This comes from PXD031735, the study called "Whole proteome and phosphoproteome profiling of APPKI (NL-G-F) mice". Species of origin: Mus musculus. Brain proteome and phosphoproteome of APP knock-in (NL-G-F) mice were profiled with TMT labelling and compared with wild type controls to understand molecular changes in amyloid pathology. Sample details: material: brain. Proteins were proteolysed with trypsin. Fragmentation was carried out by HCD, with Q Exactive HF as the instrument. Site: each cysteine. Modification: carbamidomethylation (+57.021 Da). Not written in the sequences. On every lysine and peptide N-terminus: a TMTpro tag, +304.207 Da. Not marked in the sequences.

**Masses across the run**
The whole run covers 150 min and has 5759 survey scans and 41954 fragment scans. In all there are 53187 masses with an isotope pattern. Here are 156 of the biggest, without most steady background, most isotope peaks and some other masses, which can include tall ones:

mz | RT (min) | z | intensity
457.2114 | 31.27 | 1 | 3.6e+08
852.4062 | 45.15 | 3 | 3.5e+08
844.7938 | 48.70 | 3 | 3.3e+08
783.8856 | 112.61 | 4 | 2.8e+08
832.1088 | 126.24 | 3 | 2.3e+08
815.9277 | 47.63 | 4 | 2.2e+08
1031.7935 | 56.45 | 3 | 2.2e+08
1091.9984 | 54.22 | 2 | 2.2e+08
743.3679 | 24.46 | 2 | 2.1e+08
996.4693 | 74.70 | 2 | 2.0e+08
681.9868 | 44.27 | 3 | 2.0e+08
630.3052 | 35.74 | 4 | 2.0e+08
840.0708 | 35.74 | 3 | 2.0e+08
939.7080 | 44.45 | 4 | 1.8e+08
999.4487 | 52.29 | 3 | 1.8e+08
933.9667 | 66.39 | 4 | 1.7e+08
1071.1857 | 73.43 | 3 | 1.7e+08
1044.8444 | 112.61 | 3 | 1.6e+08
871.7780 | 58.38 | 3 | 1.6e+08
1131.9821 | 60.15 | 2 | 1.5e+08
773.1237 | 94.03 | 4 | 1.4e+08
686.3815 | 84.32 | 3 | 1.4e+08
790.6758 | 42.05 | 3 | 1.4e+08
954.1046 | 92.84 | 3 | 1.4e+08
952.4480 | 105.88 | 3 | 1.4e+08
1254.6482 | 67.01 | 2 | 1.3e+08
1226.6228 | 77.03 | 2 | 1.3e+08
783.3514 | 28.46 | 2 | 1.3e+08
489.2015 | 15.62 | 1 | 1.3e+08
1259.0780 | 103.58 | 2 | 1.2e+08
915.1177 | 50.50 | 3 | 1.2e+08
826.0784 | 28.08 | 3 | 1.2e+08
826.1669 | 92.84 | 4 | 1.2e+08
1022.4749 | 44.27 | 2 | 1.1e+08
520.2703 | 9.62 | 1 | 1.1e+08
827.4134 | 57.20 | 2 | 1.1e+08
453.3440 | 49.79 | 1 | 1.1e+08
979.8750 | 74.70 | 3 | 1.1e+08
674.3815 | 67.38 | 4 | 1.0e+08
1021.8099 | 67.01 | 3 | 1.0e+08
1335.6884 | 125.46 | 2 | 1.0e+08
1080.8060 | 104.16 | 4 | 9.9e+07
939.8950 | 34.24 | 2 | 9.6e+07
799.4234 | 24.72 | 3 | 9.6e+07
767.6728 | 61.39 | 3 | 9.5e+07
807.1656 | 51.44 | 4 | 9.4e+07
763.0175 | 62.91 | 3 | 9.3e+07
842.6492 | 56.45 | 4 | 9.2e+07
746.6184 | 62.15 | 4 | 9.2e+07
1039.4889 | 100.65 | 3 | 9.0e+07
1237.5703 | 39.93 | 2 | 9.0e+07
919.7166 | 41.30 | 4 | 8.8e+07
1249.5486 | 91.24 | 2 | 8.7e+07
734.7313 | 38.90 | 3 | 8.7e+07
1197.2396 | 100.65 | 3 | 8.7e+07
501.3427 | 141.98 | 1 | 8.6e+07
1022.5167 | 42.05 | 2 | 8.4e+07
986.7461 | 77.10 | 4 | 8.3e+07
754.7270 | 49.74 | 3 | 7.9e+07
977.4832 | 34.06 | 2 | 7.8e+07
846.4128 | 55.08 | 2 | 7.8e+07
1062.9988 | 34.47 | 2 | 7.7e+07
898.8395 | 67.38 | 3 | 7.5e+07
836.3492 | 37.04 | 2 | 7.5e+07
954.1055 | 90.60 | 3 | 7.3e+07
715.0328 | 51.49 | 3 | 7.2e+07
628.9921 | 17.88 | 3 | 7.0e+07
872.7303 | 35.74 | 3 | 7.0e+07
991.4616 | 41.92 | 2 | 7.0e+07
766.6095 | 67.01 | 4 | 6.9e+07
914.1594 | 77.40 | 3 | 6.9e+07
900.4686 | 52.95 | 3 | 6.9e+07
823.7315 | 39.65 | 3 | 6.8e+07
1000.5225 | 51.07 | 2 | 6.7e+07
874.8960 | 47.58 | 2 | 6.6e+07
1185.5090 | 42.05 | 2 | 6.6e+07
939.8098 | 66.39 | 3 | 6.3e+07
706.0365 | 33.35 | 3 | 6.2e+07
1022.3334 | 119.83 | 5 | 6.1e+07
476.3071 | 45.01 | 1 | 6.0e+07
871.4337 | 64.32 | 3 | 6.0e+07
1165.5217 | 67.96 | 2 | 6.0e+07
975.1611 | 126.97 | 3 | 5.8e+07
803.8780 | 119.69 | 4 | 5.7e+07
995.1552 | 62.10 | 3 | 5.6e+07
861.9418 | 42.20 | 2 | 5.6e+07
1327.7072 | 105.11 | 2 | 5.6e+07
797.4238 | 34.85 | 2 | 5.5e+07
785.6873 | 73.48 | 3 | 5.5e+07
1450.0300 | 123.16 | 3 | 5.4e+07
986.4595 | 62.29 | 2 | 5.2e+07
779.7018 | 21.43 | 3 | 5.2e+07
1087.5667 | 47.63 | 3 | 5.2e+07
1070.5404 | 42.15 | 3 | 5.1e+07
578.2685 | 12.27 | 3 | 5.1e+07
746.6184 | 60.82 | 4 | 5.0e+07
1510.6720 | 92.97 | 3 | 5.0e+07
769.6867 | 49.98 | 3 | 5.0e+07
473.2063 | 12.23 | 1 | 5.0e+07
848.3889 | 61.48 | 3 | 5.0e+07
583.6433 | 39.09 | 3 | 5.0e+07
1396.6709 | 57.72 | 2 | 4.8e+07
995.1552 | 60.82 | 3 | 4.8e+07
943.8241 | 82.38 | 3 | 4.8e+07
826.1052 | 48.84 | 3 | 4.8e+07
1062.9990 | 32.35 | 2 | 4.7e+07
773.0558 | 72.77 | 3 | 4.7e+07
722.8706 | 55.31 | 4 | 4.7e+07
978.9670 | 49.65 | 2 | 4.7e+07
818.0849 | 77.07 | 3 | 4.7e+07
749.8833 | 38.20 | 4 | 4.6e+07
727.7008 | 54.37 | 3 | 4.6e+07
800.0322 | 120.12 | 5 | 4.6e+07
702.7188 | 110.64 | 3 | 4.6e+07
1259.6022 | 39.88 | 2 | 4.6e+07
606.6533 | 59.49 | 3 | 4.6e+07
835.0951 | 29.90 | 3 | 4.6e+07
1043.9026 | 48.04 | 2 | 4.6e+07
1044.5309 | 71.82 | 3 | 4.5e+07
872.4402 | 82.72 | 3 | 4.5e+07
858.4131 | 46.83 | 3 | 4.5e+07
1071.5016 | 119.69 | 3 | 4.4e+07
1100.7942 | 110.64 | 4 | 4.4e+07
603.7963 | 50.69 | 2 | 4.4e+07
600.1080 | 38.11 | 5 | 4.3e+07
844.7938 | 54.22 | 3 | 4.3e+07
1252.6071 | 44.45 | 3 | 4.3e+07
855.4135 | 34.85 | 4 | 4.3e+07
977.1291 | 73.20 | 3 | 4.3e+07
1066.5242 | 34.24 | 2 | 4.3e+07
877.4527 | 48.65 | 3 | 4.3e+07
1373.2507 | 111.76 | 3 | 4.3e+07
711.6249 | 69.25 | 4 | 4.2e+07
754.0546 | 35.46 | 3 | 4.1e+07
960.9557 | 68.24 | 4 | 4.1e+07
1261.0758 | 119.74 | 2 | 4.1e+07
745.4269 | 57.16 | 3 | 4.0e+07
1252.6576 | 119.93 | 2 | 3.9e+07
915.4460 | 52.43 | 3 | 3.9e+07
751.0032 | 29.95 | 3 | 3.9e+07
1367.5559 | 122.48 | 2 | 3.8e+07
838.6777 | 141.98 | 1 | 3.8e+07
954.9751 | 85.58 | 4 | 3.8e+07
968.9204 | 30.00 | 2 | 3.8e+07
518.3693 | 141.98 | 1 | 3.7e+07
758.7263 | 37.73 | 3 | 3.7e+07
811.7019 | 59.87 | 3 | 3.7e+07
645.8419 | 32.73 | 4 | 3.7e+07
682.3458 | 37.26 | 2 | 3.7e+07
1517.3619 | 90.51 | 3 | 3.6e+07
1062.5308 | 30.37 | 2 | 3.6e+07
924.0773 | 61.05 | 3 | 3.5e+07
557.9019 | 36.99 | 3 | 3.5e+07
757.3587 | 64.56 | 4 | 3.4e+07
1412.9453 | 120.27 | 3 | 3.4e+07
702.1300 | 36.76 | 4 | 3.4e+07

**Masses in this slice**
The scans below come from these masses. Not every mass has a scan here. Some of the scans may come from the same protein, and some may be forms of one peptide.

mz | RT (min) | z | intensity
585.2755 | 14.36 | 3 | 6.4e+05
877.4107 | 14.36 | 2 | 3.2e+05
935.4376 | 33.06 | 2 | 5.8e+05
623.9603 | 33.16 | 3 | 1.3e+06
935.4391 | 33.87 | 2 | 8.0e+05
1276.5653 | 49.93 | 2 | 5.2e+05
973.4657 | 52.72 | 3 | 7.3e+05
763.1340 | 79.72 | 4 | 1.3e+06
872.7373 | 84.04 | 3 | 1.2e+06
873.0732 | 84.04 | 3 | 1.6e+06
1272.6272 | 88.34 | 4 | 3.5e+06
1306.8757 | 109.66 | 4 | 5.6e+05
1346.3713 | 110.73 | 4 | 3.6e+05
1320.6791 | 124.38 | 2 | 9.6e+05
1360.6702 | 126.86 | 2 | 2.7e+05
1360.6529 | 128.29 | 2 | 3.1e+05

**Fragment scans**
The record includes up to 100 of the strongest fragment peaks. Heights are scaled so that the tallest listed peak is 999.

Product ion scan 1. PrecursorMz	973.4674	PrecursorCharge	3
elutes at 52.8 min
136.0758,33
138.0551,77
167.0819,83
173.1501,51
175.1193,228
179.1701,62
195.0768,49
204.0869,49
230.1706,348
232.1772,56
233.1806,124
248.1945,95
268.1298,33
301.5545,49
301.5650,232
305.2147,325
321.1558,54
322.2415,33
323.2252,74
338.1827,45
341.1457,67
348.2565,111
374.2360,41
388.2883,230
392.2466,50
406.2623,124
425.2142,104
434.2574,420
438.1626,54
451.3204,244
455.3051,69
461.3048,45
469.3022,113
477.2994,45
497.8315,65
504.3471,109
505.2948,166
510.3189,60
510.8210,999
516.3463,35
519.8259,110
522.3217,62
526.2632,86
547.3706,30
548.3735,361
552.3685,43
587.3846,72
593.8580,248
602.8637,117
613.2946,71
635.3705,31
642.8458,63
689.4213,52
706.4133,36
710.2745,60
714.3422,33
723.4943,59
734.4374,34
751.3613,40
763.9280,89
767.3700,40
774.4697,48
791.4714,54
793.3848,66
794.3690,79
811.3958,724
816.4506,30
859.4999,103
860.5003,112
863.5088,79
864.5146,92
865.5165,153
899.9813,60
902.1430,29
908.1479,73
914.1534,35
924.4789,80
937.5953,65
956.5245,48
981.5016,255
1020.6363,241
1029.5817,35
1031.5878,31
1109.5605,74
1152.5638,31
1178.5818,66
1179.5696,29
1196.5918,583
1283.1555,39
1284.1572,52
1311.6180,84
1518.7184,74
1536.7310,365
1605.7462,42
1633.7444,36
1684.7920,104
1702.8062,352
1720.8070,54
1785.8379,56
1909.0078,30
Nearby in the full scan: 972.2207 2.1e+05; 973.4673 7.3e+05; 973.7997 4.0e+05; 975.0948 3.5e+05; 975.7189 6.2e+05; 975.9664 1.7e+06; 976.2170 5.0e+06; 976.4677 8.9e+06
Suggested sequence: EAKT[+79.9663]PS[+79.9663]PQDSQGLPTSTSYR (prob. 0.99)
Source protein: Protein Shroom1 (Shroom1, Q5SX79)
Ions assigned: 136.0758: imm Y, 175.1193: y1, 305.2147: whole tag, 321.1558: y2-NH3, 338.1827: y2, 341.1457: PQD internal, 406.2623: a1, 425.2142: y3, 434.2574: b1, 469.3022: b3 2+, 477.2994: a2, 504.3471: AK internal, 505.2948: b2, 510.8210: b4-H3PO4 2+, 526.2632: y4, 613.2946: y5, 642.8458: b6-H3PO4 2+, 714.3422: y6, 793.3848: y7-H2O, 794.3690: y7-NH3, 811.3958: y7, 924.4789: y8, 937.5953: b3, 981.5016: y9, 1020.6363: b4-H3PO4, 1109.5605: y10, 1178.5818: y11-H2O, 1179.5696: y11-NH3, 1196.5918: y11, 1311.6180: y12, 1518.7184: y14-H2O, 1536.7310: y14, 1605.7462: y15-H3PO4, 1702.8062: y16-H3PO4

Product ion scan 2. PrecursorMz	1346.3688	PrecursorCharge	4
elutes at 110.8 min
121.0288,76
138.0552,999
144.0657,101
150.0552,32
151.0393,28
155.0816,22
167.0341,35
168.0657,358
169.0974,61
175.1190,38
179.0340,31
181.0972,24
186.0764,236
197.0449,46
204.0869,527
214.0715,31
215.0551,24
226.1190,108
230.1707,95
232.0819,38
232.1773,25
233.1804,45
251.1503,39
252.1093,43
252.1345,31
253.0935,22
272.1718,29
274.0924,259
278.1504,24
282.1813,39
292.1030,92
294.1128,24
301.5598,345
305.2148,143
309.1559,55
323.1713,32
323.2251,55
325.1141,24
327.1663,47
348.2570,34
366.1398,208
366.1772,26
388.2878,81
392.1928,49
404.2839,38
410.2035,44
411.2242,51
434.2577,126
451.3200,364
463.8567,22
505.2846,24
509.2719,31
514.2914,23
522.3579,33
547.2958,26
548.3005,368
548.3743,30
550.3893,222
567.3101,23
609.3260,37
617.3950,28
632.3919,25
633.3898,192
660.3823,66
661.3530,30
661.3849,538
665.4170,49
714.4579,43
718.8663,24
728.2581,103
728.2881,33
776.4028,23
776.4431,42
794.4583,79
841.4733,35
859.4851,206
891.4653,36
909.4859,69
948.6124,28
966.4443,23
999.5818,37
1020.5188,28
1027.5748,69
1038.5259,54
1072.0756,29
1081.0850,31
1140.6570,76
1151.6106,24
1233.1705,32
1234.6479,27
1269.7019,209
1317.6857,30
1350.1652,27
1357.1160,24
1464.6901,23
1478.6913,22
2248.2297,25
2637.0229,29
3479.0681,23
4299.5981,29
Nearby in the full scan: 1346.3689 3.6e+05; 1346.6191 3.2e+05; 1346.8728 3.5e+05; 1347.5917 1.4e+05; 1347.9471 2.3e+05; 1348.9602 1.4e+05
Suggested sequence: unidentified

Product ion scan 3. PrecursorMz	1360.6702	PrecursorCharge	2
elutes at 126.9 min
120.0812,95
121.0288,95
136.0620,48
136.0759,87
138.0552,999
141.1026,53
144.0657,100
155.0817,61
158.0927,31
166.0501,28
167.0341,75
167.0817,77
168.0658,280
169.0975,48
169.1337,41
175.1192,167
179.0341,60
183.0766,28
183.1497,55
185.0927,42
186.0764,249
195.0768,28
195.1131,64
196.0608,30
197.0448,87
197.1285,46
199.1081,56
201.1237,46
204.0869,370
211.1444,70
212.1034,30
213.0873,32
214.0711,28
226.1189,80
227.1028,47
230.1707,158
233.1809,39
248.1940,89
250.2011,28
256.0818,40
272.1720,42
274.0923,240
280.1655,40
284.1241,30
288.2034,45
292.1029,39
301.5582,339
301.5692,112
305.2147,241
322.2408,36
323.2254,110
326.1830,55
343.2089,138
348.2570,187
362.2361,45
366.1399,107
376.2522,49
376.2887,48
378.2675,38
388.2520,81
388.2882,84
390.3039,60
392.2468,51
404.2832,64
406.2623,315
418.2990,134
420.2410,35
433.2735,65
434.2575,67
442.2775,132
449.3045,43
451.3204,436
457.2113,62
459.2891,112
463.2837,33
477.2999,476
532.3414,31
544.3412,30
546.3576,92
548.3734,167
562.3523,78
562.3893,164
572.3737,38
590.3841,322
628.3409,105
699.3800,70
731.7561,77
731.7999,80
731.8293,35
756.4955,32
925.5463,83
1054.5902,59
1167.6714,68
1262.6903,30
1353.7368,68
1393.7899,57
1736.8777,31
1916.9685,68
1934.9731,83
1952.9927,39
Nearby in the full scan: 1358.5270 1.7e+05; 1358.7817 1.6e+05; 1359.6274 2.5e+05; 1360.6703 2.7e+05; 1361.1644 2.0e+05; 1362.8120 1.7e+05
Suggested sequence: TALPT[+79.9663]SGS[+79.9663]STGELELLAGEVPAR (prob. 0.15); alternatively TALPT[+79.9663]SGSS[+79.9663]TGELELLAGEVPAR (prob. 0.15); alternatively TALPT[+79.9663]SGSST[+79.9663]GELELLAGEVPAR (prob. 0.10); alternatively TALPT[+79.9663]S[+79.9663]GSSTGELELLAGEVPAR (prob. 0.10)
Source protein: Epsin-1 (Epn1, Q80VP1), if the peptide is right
Ions assigned (top candidate): 158.0927: y1-NH3, 175.1192: y1, 305.2147: whole tag, 326.1830: y3-NH3, 343.2089: y3, 378.2675: a1, 406.2623: b1, 442.2775: y4, 449.3045: a2, 459.2891: b2-H2O, 477.2999: b2, 562.3893: a3, 572.3737: b3-H2O, 590.3841: b3, 628.3409: y6, 699.3800: y7, 925.5463: y9, 1054.5902: y10, 1167.6714: y11, 1353.7368: y13

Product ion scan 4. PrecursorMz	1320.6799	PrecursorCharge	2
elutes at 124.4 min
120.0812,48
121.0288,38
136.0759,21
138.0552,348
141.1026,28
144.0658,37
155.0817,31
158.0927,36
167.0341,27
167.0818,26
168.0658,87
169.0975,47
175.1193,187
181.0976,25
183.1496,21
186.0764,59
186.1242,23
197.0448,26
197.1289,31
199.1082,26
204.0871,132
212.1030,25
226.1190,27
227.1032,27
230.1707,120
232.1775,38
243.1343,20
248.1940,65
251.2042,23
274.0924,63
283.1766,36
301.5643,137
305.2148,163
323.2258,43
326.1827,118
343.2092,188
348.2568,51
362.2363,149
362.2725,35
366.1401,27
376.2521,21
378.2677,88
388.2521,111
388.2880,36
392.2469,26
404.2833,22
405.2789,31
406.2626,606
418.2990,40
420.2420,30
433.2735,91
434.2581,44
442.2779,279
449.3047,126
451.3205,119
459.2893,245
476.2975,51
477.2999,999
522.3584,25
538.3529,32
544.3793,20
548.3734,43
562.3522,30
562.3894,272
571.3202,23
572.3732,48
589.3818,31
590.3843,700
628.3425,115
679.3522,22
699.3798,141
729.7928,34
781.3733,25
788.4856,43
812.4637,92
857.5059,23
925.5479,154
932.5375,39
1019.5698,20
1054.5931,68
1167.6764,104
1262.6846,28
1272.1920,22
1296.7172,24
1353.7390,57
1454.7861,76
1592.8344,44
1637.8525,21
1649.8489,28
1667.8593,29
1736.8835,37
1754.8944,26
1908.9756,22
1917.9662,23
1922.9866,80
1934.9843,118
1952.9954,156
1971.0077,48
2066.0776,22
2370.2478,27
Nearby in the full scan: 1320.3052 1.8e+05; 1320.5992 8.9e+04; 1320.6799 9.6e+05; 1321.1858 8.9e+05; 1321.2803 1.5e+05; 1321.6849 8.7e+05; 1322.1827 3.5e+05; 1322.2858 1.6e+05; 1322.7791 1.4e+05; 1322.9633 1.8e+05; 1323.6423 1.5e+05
Suggested sequence: TALPTSGSS[+79.9663]TGELELLAGEVPAR (prob. 0.90)
Source protein: Epsin-1 (Epn1, Q80VP1)
Ions assigned: 141.1026: PA-CO internal, 158.0927: y1-NH3, 169.0975: PA internal, 175.1193: y1, 181.0976: PT-H2O internal, 197.1289: VP internal, 199.1082: PT internal, 243.1343: EL internal, 305.2148: whole tag, 326.1827: y3-NH3, 343.2092: y3, 378.2677: a1, 406.2626: b1, 442.2779: y4, 449.3047: a2, 459.2893: b2-H2O, 477.2999: b2, 562.3894: a3, 571.3202: y5, 572.3732: b3-H2O, 590.3843: b3, 628.3425: y6, 699.3798: y7, 788.4856: b5, 812.4637: y8, 857.5059: b6-H2O, 925.5479: y9, 932.5375: b7, 1019.5698: b8, 1054.5931: y10, 1167.6764: y11, 1296.7172: y12, 1353.7390: y13, 1454.7861: y14, 1667.8593: y17-H3PO4, 1754.8944: y18-H3PO4, 1952.9954: y20-H3PO4, 2066.0776: y21-H3PO4

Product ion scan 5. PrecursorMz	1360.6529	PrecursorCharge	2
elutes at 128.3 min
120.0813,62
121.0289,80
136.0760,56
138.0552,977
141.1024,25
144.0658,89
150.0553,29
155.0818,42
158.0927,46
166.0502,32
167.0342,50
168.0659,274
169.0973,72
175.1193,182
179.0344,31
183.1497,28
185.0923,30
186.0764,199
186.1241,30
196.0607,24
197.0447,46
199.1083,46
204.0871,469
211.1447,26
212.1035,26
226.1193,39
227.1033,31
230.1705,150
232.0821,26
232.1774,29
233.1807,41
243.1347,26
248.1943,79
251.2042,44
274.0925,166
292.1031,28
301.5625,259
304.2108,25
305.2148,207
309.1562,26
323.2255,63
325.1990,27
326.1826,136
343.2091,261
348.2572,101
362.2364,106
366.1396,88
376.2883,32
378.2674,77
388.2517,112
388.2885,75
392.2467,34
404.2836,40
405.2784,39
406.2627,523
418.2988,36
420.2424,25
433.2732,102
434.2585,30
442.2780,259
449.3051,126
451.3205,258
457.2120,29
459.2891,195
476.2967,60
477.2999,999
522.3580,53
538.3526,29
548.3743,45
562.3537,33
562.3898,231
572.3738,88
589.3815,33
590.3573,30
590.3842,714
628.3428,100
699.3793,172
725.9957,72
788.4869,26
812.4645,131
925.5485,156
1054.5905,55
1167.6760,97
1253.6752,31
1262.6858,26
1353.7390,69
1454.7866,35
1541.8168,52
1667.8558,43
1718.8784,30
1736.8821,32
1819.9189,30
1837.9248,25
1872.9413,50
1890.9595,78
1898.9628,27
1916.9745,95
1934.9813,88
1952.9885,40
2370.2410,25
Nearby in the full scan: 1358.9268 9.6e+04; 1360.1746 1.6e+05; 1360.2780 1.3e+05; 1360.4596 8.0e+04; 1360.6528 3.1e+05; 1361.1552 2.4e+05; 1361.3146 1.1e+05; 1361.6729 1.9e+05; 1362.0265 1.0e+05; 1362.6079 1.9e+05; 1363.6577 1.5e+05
Against scan 4, this peptide measures about 79.95 Da heavier. The peaks in common include that scan's y6, y7, y8, y9, y10, y11, y13 and y14.
Suggested sequence: TALPTS[+79.9663]GS[+79.9663]STGELELLAGEVPAR (prob. 0.80)
Source protein: Epsin-1 (Epn1, Q80VP1), if the peptide is right
Ions assigned: 141.1024: PA-CO internal, 158.0927: y1-NH3, 169.0973: PA internal, 175.1193: y1, 183.1497: LP-CO internal, 199.1083: PT internal, 211.1447: LP internal, 243.1347: EL internal, 305.2148: whole tag, 325.1990: y3-H2O, 326.1826: y3-NH3, 343.2091: y3, 378.2674: a1, 406.2627: b1, 442.2780: y4, 449.3051: a2, 459.2891: b2-H2O, 477.2999: b2, 562.3898: a3, 572.3738: b3-H2O, 590.3842: b3, 628.3428: y6, 699.3793: y7, 788.4869: b5, 812.4645: y8, 925.5485: y9, 1054.5905: y10, 1167.6760: y11, 1353.7390: y13, 1454.7866: y14, 1541.8168: y15, 1667.8558: y17-H3PO4

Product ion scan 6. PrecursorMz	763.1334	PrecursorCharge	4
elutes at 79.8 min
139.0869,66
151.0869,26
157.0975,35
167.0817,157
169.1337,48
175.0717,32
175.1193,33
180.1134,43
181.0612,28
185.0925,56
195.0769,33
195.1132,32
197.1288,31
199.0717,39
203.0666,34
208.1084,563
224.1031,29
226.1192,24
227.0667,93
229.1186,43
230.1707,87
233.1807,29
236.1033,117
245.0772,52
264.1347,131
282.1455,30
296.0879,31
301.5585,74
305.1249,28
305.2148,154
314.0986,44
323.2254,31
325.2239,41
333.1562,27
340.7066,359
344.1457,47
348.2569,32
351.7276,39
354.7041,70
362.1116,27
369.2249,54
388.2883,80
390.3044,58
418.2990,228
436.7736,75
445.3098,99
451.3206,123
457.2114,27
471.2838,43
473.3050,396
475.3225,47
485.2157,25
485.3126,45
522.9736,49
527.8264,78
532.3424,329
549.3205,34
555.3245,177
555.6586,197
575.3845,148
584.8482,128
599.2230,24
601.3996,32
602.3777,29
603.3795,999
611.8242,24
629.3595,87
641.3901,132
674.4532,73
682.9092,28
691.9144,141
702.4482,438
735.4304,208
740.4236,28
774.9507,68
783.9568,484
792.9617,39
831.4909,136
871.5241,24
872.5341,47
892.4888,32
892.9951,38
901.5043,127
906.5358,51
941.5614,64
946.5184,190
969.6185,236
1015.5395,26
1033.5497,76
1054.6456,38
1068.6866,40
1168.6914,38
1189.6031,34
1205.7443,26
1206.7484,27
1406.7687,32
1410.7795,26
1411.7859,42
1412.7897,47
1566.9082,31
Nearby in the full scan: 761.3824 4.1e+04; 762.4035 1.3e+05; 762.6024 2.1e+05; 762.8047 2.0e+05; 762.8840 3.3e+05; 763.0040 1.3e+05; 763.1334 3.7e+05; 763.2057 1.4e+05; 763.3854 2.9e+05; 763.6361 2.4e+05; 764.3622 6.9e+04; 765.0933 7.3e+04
Suggested sequence: LGGAVEDSSS[+79.9663]PPSTLNLS[+79.9663]GAHRK isolated at M+1 (prob. 0.75); alternatively LGGAVEDSS[+79.9663]SPPSTLNLS[+79.9663]GAHRK isolated at M+1 (prob. 0.20)
Source protein: Caytaxin (Atcay, Q8BHE3)
Ions assigned (top candidate): 157.0975: PS-CO internal, 167.0817: PS-H2O internal, 175.0717: SS internal, 185.0925: PS internal, 195.1132: PP internal, 203.0666: DS internal, 227.0667: ED-H2O internal, 229.1186: VE internal, 245.0772: ED internal, 264.1347: PPS-H2O internal, 282.1455: PPS internal, 305.2148: whole tag, 344.1457: VED internal, 362.1116: S[+79.9663]PP internal, 390.3044: a1, 418.2990: b1, 436.7736: y5 2+, 451.3206: y1, 471.2838: y6-H3PO4 2+, 475.3225: b2, 527.8264: y7-H3PO4 2+, 532.3424: b3, 575.3845: a4, 584.8482: y8-H3PO4 2+, 603.3795: b4, 641.3901: y9-H3PO4 2+, 674.4532: a5, 691.9144: y10-H3PO4 2+, 702.4482: b5, 735.4304: y11-H3PO4 2+, 783.9568: y12-H3PO4 2+, 831.4909: b6, 872.5341: y5, 941.5614: y6-H3PO4, 946.5184: b7, 1015.5395: b8-H2O, 1033.5497: b8, 1054.6456: y7-H3PO4, 1168.6914: y8-H3PO4, 1189.6031: b10-H3PO4, 1566.9082: y12-H3PO4

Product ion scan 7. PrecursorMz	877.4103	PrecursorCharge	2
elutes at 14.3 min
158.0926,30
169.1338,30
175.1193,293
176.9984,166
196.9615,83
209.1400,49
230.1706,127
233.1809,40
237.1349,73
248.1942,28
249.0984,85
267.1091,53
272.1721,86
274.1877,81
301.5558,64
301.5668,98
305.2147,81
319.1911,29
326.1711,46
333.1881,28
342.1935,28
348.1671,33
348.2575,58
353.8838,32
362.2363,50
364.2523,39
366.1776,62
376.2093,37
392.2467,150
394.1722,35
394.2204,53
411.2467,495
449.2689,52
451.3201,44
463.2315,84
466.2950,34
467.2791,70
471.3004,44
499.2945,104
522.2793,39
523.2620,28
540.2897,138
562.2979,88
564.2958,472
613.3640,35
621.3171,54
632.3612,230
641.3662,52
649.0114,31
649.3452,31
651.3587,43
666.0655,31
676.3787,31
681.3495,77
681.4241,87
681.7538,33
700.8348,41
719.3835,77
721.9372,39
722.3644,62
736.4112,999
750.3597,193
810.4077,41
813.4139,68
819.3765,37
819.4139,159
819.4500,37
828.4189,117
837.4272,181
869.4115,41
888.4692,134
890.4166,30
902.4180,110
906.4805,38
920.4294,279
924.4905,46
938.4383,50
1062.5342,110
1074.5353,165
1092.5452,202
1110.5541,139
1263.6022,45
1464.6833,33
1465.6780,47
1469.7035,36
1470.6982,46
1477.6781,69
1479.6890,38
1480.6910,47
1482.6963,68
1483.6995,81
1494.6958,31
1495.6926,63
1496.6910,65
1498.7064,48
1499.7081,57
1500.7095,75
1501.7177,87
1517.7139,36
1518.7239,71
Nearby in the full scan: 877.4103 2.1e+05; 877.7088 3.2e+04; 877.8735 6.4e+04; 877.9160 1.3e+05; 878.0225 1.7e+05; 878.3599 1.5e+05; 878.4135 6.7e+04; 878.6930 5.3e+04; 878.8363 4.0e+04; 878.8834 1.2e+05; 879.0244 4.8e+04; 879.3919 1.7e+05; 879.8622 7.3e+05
Suggested sequence: SGDGEST[+79.9663]PVEHVR (prob. 0.90); alternatively SGDGES[+79.9663]TPVEHVR (prob. 0.05)
Source protein: Cytoplasmic FMR1-interacting protein 1 (Cyfip1, Q7TMB8)
Ions assigned (top candidate): 158.0926: y1-NH3, 175.1193: y1, 209.1400: HV-CO internal, 237.1349: HV internal, 249.0984: EH-H2O internal, 267.1091: EH internal, 274.1877: y2, 305.2147: whole tag, 326.1711: PVE internal, 348.1671: VEH-H2O internal, 364.2523: a1, 366.1776: VEH internal, 392.2467: b1, 394.2204: y3-NH3, 411.2467: y3, 449.2689: b2, 463.2315: PVEH internal, 522.2793: y4-H2O, 523.2620: y4-NH3, 540.2897: y4, 562.2979: PVEHV internal, 564.2958: b3, 621.3171: b4, 719.3835: y6-NH3, 722.3644: a5, 736.4112: y6, 750.3597: b5, 819.3765: b6-H2O, 819.4500: y7-H3PO4, 828.4189: precursor-H3PO4 2+, 906.4805: y8-H3PO4, 920.4294: b7-H3PO4, 1092.5452: y10-H3PO4

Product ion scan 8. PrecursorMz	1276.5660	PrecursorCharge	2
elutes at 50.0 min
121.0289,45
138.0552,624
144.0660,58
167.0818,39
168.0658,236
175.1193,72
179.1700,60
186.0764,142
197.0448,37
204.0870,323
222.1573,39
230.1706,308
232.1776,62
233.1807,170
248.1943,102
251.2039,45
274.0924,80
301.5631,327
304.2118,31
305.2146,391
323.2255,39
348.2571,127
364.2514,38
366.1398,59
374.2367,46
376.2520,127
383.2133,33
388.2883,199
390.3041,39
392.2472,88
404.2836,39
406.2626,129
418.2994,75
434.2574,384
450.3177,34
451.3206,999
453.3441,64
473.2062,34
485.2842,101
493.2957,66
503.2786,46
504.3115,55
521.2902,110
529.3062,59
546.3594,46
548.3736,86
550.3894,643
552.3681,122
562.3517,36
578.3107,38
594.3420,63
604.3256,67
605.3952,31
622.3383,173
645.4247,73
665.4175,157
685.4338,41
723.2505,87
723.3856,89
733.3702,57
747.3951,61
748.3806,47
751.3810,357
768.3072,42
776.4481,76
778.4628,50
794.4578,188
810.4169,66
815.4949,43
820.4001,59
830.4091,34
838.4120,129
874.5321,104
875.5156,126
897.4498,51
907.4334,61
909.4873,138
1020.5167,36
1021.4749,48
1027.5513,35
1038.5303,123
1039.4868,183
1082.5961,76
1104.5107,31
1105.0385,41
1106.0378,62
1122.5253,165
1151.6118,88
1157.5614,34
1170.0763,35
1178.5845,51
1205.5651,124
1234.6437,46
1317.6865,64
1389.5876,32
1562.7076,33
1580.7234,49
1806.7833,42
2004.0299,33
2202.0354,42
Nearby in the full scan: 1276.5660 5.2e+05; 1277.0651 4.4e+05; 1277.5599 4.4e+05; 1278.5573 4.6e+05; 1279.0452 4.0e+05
Suggested sequence: ESTESSNT[+79.9663]T[+79.9663]IEDEDVK (prob. 0.90); alternatively ESTESS[+79.9663]NTT[+79.9663]IEDEDVK (prob. 0.10)
Source protein: Isoform 4 of Calcium/calmodulin-dependent protein kinase type II subunit delta (Camk2d, Q6PHZ2-5) (or a close relative)
Ions assigned (top candidate): 305.2146: whole tag, 406.2626: a1, 434.2574: b1, 451.3206: y1, 493.2957: a2, 503.2786: b2-H2O, 521.2902: b2, 550.3894: y2, 594.3420: a3, 604.3256: b3-H2O, 622.3383: b3, 665.4175: y3, 723.3856: a4, 733.3702: b4-H2O, 751.3810: b4, 776.4481: y4-H2O, 794.4578: y4, 810.4169: a5, 820.4001: b5-H2O, 838.4120: b5, 907.4334: b6-H2O, 909.4873: y5, 1020.5167: y6-H2O, 1021.4749: b7-H2O, 1038.5303: y6, 1039.4868: b7, 1122.5253: b8-H3PO4, 1151.6118: y7, 1234.6437: y8-H3PO4

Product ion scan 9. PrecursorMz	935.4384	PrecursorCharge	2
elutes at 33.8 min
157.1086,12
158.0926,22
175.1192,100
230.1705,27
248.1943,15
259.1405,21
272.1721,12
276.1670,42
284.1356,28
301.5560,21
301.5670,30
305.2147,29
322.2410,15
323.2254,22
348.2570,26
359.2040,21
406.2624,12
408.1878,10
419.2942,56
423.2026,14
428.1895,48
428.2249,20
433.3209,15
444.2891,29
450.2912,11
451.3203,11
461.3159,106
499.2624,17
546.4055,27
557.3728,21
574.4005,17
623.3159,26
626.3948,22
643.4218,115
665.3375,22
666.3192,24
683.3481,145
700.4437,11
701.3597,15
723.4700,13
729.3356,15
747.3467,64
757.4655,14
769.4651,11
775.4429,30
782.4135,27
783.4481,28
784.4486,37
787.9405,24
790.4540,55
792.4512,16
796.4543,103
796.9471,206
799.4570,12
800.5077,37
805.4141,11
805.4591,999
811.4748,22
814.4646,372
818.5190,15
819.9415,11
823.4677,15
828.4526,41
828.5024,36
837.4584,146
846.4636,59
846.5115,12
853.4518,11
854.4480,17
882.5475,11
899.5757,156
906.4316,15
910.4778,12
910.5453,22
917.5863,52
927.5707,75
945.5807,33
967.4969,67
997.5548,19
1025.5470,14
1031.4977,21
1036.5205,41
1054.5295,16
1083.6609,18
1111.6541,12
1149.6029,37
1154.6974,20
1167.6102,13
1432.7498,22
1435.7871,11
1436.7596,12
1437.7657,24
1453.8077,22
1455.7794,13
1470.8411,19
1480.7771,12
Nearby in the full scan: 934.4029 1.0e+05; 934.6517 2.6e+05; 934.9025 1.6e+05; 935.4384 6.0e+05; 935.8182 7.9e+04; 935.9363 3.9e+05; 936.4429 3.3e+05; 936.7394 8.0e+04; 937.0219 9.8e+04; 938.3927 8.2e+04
Suggested sequence: RLS[+79.9663]GGAVPSAS[+79.9663]M[+15.9949]TR (prob. 0.80); alternatively RLS[+79.9663]GGAVPS[+79.9663]ASM[+15.9949]TR (prob. 0.15)
Source protein: Protein NDRG4 (Ndrg4, Q8BTG7)
Ions assigned (top candidate): 157.1086: y1-H2O, 158.0926: y1-NH3, 175.1192: y1, 259.1405: y2-NH3, 276.1670: y2, 305.2147: whole tag, 359.2040: y3-CH4SO, 423.2026: y3, 433.3209: a1, 461.3159: b1, 546.4055: a2, 557.3728: b2-NH3, 574.4005: b2, 643.4218: b3-H3PO4, 700.4437: b4-H3PO4, 747.3467: y7-H3PO4, 757.4655: b5-H3PO4, 828.5024: b6-H3PO4, 927.5707: b7-H3PO4, 997.5548: a7, 1025.5470: b7, 1031.4977: y11-H3PO4, 1111.6541: b9-H3PO4

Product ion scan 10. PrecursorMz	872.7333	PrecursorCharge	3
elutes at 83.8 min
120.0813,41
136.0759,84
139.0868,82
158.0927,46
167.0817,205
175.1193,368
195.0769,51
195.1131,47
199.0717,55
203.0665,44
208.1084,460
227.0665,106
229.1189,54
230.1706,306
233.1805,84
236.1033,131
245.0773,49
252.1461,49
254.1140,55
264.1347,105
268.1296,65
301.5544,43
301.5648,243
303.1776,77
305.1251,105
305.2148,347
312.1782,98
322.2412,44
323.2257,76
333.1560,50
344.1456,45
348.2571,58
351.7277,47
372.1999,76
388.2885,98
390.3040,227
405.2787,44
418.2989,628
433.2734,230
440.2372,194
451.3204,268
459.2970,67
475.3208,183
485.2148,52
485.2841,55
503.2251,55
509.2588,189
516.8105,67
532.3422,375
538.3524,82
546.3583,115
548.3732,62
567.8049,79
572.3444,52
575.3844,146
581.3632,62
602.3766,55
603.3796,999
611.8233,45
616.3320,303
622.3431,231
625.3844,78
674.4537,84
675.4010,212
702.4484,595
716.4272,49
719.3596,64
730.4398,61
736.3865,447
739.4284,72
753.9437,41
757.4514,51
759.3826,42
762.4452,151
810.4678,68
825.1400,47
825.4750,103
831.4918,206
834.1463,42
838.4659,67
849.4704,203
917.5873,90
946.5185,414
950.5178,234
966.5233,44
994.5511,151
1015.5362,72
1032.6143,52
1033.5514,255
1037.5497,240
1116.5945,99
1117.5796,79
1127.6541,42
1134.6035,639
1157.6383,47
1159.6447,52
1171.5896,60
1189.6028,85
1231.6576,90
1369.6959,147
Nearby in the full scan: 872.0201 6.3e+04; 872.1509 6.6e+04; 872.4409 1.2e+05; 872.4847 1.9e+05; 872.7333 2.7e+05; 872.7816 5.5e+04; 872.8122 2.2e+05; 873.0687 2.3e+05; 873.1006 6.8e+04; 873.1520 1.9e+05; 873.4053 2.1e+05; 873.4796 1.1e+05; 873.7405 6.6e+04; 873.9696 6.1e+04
Suggested sequence: LGGAVEDSSS[+79.9663]PPSTLNLS[+79.9663]GAHR (prob. 0.85); alternatively LGGAVEDSS[+79.9663]SPPSTLNLS[+79.9663]GAHR (prob. 0.05)
Source protein: Caytaxin (Atcay, Q8BHE3)
Ions assigned (top candidate): 158.0927: y1-NH3, 175.1193: y1, 195.1131: PP internal, 203.0665: DS internal, 227.0665: ED-H2O internal, 229.1189: VE internal, 245.0773: ED internal, 305.2148: whole tag, 312.1782: y2, 344.1456: VED internal, 390.3040: a1, 418.2989: b1, 440.2372: y4, 475.3208: b2, 509.2588: y5-H3PO4, 532.3422: b3, 567.8049: y11-H3PO4 2+, 575.3844: a4, 603.3796: b4, 616.3320: y12-H3PO4 2+, 622.3431: y6-H3PO4, 674.4537: a5, 702.4484: b5, 736.3865: y7-H3PO4, 831.4918: b6, 849.4704: y8-H3PO4, 946.5185: b7, 950.5178: y9-H3PO4, 1015.5362: b8-H2O, 1033.5514: b8, 1037.5497: y10-H3PO4, 1134.6035: y11-H3PO4, 1189.6028: b10-H3PO4, 1231.6576: y12-H3PO4

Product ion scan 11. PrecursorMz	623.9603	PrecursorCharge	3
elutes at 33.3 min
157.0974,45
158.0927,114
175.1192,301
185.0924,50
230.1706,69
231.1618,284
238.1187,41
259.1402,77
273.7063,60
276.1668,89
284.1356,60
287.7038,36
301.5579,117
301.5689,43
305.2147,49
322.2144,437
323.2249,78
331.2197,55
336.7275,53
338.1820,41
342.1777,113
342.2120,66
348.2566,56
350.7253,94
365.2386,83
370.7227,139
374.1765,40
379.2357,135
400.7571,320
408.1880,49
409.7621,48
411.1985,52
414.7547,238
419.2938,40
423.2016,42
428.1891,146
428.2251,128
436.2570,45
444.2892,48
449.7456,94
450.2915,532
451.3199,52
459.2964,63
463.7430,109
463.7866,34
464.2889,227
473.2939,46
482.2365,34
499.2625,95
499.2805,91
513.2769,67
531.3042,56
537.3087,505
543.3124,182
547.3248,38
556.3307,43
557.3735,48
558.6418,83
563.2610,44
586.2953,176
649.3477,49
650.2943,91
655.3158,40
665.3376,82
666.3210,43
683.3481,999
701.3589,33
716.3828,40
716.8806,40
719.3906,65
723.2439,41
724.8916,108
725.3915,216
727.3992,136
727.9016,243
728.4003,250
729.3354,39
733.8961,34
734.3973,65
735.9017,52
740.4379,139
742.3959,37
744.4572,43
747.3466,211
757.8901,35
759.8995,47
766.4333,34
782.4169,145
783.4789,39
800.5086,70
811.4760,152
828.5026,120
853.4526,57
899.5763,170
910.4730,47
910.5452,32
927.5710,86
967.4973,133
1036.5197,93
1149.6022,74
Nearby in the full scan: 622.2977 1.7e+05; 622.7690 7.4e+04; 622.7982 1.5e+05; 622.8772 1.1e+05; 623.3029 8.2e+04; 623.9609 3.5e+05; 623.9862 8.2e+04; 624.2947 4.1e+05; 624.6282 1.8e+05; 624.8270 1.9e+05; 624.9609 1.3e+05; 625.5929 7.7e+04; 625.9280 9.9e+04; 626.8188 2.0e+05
Suggested sequence: RLS[+79.9663]GGAVPSAS[+79.9663]M[+15.9949]TR (prob. 0.85); alternatively RLS[+79.9663]GGAVPS[+79.9663]ASM[+15.9949]TR (prob. 0.10)
Source protein: Protein NDRG4 (Ndrg4, Q8BTG7)
Ions assigned (top candidate): 158.0927: y1-NH3, 175.1192: y1, 231.1618: b1 2+, 259.1402: y2-NH3, 276.1668: y2, 287.7038: b2 2+, 305.2147: whole tag, 322.2144: b3-H3PO4 2+, 350.7253: b4-H3PO4 2+, 374.1765: y7-H3PO4 2+, 379.2357: b5-H3PO4 2+, 414.7547: b6-H3PO4 2+, 423.2016: y3, 428.2251: b5 2+, 463.7430: b6 2+, 464.2889: b7-H3PO4 2+, 513.2769: b7 2+, 556.3307: b9-H3PO4 2+, 557.3735: b2-NH3, 563.2610: y5-H3PO4, 650.2943: y6-H3PO4, 747.3466: y7-H3PO4, 828.5026: b6-H3PO4, 927.5710: b7-H3PO4

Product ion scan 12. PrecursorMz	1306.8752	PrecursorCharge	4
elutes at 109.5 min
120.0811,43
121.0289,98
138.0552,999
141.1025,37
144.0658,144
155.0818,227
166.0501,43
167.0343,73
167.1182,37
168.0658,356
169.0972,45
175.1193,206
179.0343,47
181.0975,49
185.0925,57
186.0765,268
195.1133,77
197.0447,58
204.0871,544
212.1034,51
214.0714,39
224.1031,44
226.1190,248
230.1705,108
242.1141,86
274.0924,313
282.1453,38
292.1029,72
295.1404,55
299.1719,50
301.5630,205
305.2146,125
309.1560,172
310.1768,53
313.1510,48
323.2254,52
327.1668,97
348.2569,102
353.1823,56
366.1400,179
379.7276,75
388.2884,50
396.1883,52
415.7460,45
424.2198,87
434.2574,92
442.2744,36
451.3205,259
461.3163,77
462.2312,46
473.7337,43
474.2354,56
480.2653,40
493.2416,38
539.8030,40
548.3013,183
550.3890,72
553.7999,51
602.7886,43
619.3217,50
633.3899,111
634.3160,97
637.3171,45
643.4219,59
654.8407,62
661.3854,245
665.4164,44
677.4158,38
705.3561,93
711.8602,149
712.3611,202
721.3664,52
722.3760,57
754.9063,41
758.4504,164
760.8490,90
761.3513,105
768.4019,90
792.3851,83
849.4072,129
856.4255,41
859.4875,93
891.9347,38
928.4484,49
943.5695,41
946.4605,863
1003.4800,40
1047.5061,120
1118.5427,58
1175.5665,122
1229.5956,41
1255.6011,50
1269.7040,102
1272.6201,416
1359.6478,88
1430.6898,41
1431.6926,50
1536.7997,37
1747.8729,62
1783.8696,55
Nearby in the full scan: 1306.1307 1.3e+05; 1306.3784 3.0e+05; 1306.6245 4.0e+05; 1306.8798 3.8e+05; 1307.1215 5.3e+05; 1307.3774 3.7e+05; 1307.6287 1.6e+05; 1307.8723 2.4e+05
Suggested sequence: no confident match

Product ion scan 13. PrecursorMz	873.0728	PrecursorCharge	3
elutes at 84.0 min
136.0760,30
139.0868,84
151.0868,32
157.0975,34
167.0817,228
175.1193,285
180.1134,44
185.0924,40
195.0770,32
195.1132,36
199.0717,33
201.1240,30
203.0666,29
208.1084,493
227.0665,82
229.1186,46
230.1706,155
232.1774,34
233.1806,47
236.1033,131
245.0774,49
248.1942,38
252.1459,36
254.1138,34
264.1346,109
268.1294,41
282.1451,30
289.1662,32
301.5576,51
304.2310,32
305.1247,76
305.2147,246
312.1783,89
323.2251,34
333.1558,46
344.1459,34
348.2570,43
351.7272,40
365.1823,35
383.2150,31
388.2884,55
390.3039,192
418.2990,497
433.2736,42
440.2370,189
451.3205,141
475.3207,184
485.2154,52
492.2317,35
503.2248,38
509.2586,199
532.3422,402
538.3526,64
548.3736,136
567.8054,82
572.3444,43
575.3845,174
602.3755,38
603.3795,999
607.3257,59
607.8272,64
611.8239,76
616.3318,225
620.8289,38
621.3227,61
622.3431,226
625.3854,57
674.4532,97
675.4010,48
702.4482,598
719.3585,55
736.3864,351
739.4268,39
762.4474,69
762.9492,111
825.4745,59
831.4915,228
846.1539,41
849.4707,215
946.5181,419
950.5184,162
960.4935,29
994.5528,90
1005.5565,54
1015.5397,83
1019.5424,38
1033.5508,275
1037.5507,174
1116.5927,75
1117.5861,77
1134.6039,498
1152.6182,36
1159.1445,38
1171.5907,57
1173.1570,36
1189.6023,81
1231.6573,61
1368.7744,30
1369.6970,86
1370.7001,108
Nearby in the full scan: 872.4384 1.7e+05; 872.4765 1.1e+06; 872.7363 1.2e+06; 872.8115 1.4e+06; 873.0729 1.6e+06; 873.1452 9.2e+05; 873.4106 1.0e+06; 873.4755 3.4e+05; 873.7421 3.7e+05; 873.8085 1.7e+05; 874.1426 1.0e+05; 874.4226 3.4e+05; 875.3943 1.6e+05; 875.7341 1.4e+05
Suggested sequence: LGGAVEDSSS[+79.9663]PPSTLNLS[+79.9663]GAHR isolated at M+1 (prob. 0.90); alternatively LGGAVEDSS[+79.9663]SPPSTLNLS[+79.9663]GAHR isolated at M+1 (prob. 0.10)
Source protein: Caytaxin (Atcay, Q8BHE3)
Ions assigned (top candidate): 157.0975: PS-CO internal, 167.0817: PS-H2O internal, 175.1193: y1, 185.0924: PS internal, 195.1132: PP internal, 201.1240: VE-CO internal, 203.0666: DS internal, 227.0665: ED-H2O internal, 229.1186: VE internal, 245.0774: ED internal, 264.1346: PPS-H2O internal, 282.1451: PPS internal, 305.2147: whole tag, 312.1783: y2, 344.1459: VED internal, 383.2150: y3, 390.3039: a1, 418.2990: b1, 440.2370: y4, 475.3207: b2, 509.2586: y5-H3PO4, 532.3422: b3, 567.8054: y11-H3PO4 2+, 575.3845: a4, 603.3795: b4, 616.3318: y12-H3PO4 2+, 622.3431: y6-H3PO4, 674.4532: a5, 702.4482: b5, 736.3864: y7-H3PO4, 831.4915: b6, 849.4707: y8-H3PO4, 946.5181: b7, 950.5184: y9-H3PO4, 1005.5565: a8, 1015.5397: b8-H2O, 1033.5508: b8, 1037.5507: y10-H3PO4, 1134.6039: y11-H3PO4, 1189.6023: b10-H3PO4, 1231.6573: y12-H3PO4

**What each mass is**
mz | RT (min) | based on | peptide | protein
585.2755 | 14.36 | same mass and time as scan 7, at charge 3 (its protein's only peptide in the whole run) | SGDGEST[+79.9663]PVEHVR (site uncertain) | Cyfip1 (rests on one peptide)
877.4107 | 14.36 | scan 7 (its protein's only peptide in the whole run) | SGDGEST[+79.9663]PVEHVR (site uncertain) | Cyfip1 (rests on one peptide)
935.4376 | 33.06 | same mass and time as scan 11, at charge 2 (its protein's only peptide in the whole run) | RLS[+79.9663]GGAVPSAS[+79.9663]M[+15.9949]TR (site uncertain) | Ndrg4 (rests on one peptide)
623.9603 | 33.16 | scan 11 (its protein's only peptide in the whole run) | RLS[+79.9663]GGAVPSAS[+79.9663]M[+15.9949]TR (site uncertain) | Ndrg4 (rests on one peptide)
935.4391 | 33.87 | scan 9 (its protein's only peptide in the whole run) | RLS[+79.9663]GGAVPSAS[+79.9663]M[+15.9949]TR (site uncertain) | Ndrg4 (rests on one peptide)
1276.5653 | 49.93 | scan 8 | ESTESSNT[+79.9663]T[+79.9663]IEDEDVK (site uncertain) | Camk2d (or a close relative)
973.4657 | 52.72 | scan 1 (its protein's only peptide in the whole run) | EAKT[+79.9663]PS[+79.9663]PQDSQGLPTSTSYR | Shroom1 (rests on one peptide)
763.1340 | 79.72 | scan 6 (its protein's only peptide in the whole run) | LGGAVEDSSS[+79.9663]PPSTLNLS[+79.9663]GAHRK isolated at M+1 (site uncertain) | Atcay (rests on one peptide)
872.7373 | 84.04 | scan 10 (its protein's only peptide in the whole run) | LGGAVEDSSS[+79.9663]PPSTLNLS[+79.9663]GAHR (site uncertain) | Atcay (rests on one peptide)
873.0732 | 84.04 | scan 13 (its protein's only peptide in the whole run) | LGGAVEDSSS[+79.9663]PPSTLNLS[+79.9663]GAHR isolated at M+1 (site uncertain) | Atcay (rests on one peptide)
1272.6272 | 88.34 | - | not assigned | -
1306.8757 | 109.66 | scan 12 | not assigned | -
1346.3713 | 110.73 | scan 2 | not assigned | -
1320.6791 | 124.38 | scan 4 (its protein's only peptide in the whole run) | TALPTSGSS[+79.9663]TGELELLAGEVPAR | Epn1 (rests on one peptide)
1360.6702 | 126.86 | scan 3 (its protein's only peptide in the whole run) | TALPT[+79.9663]SGS[+79.9663]STGELELLAGEVPAR (only a guess) | Epn1, if the peptide is right (rests on one peptide)
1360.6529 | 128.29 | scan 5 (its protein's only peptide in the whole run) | TALPTS[+79.9663]GS[+79.9663]STGELELLAGEVPAR (uncertain) | Epn1, if the peptide is right (rests on one peptide)

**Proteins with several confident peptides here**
- Scans 6, 10 and 13: 2 peptides of Caytaxin (Atcay, Q8BHE3). These scans cover residues 37-59 of its 372 residues.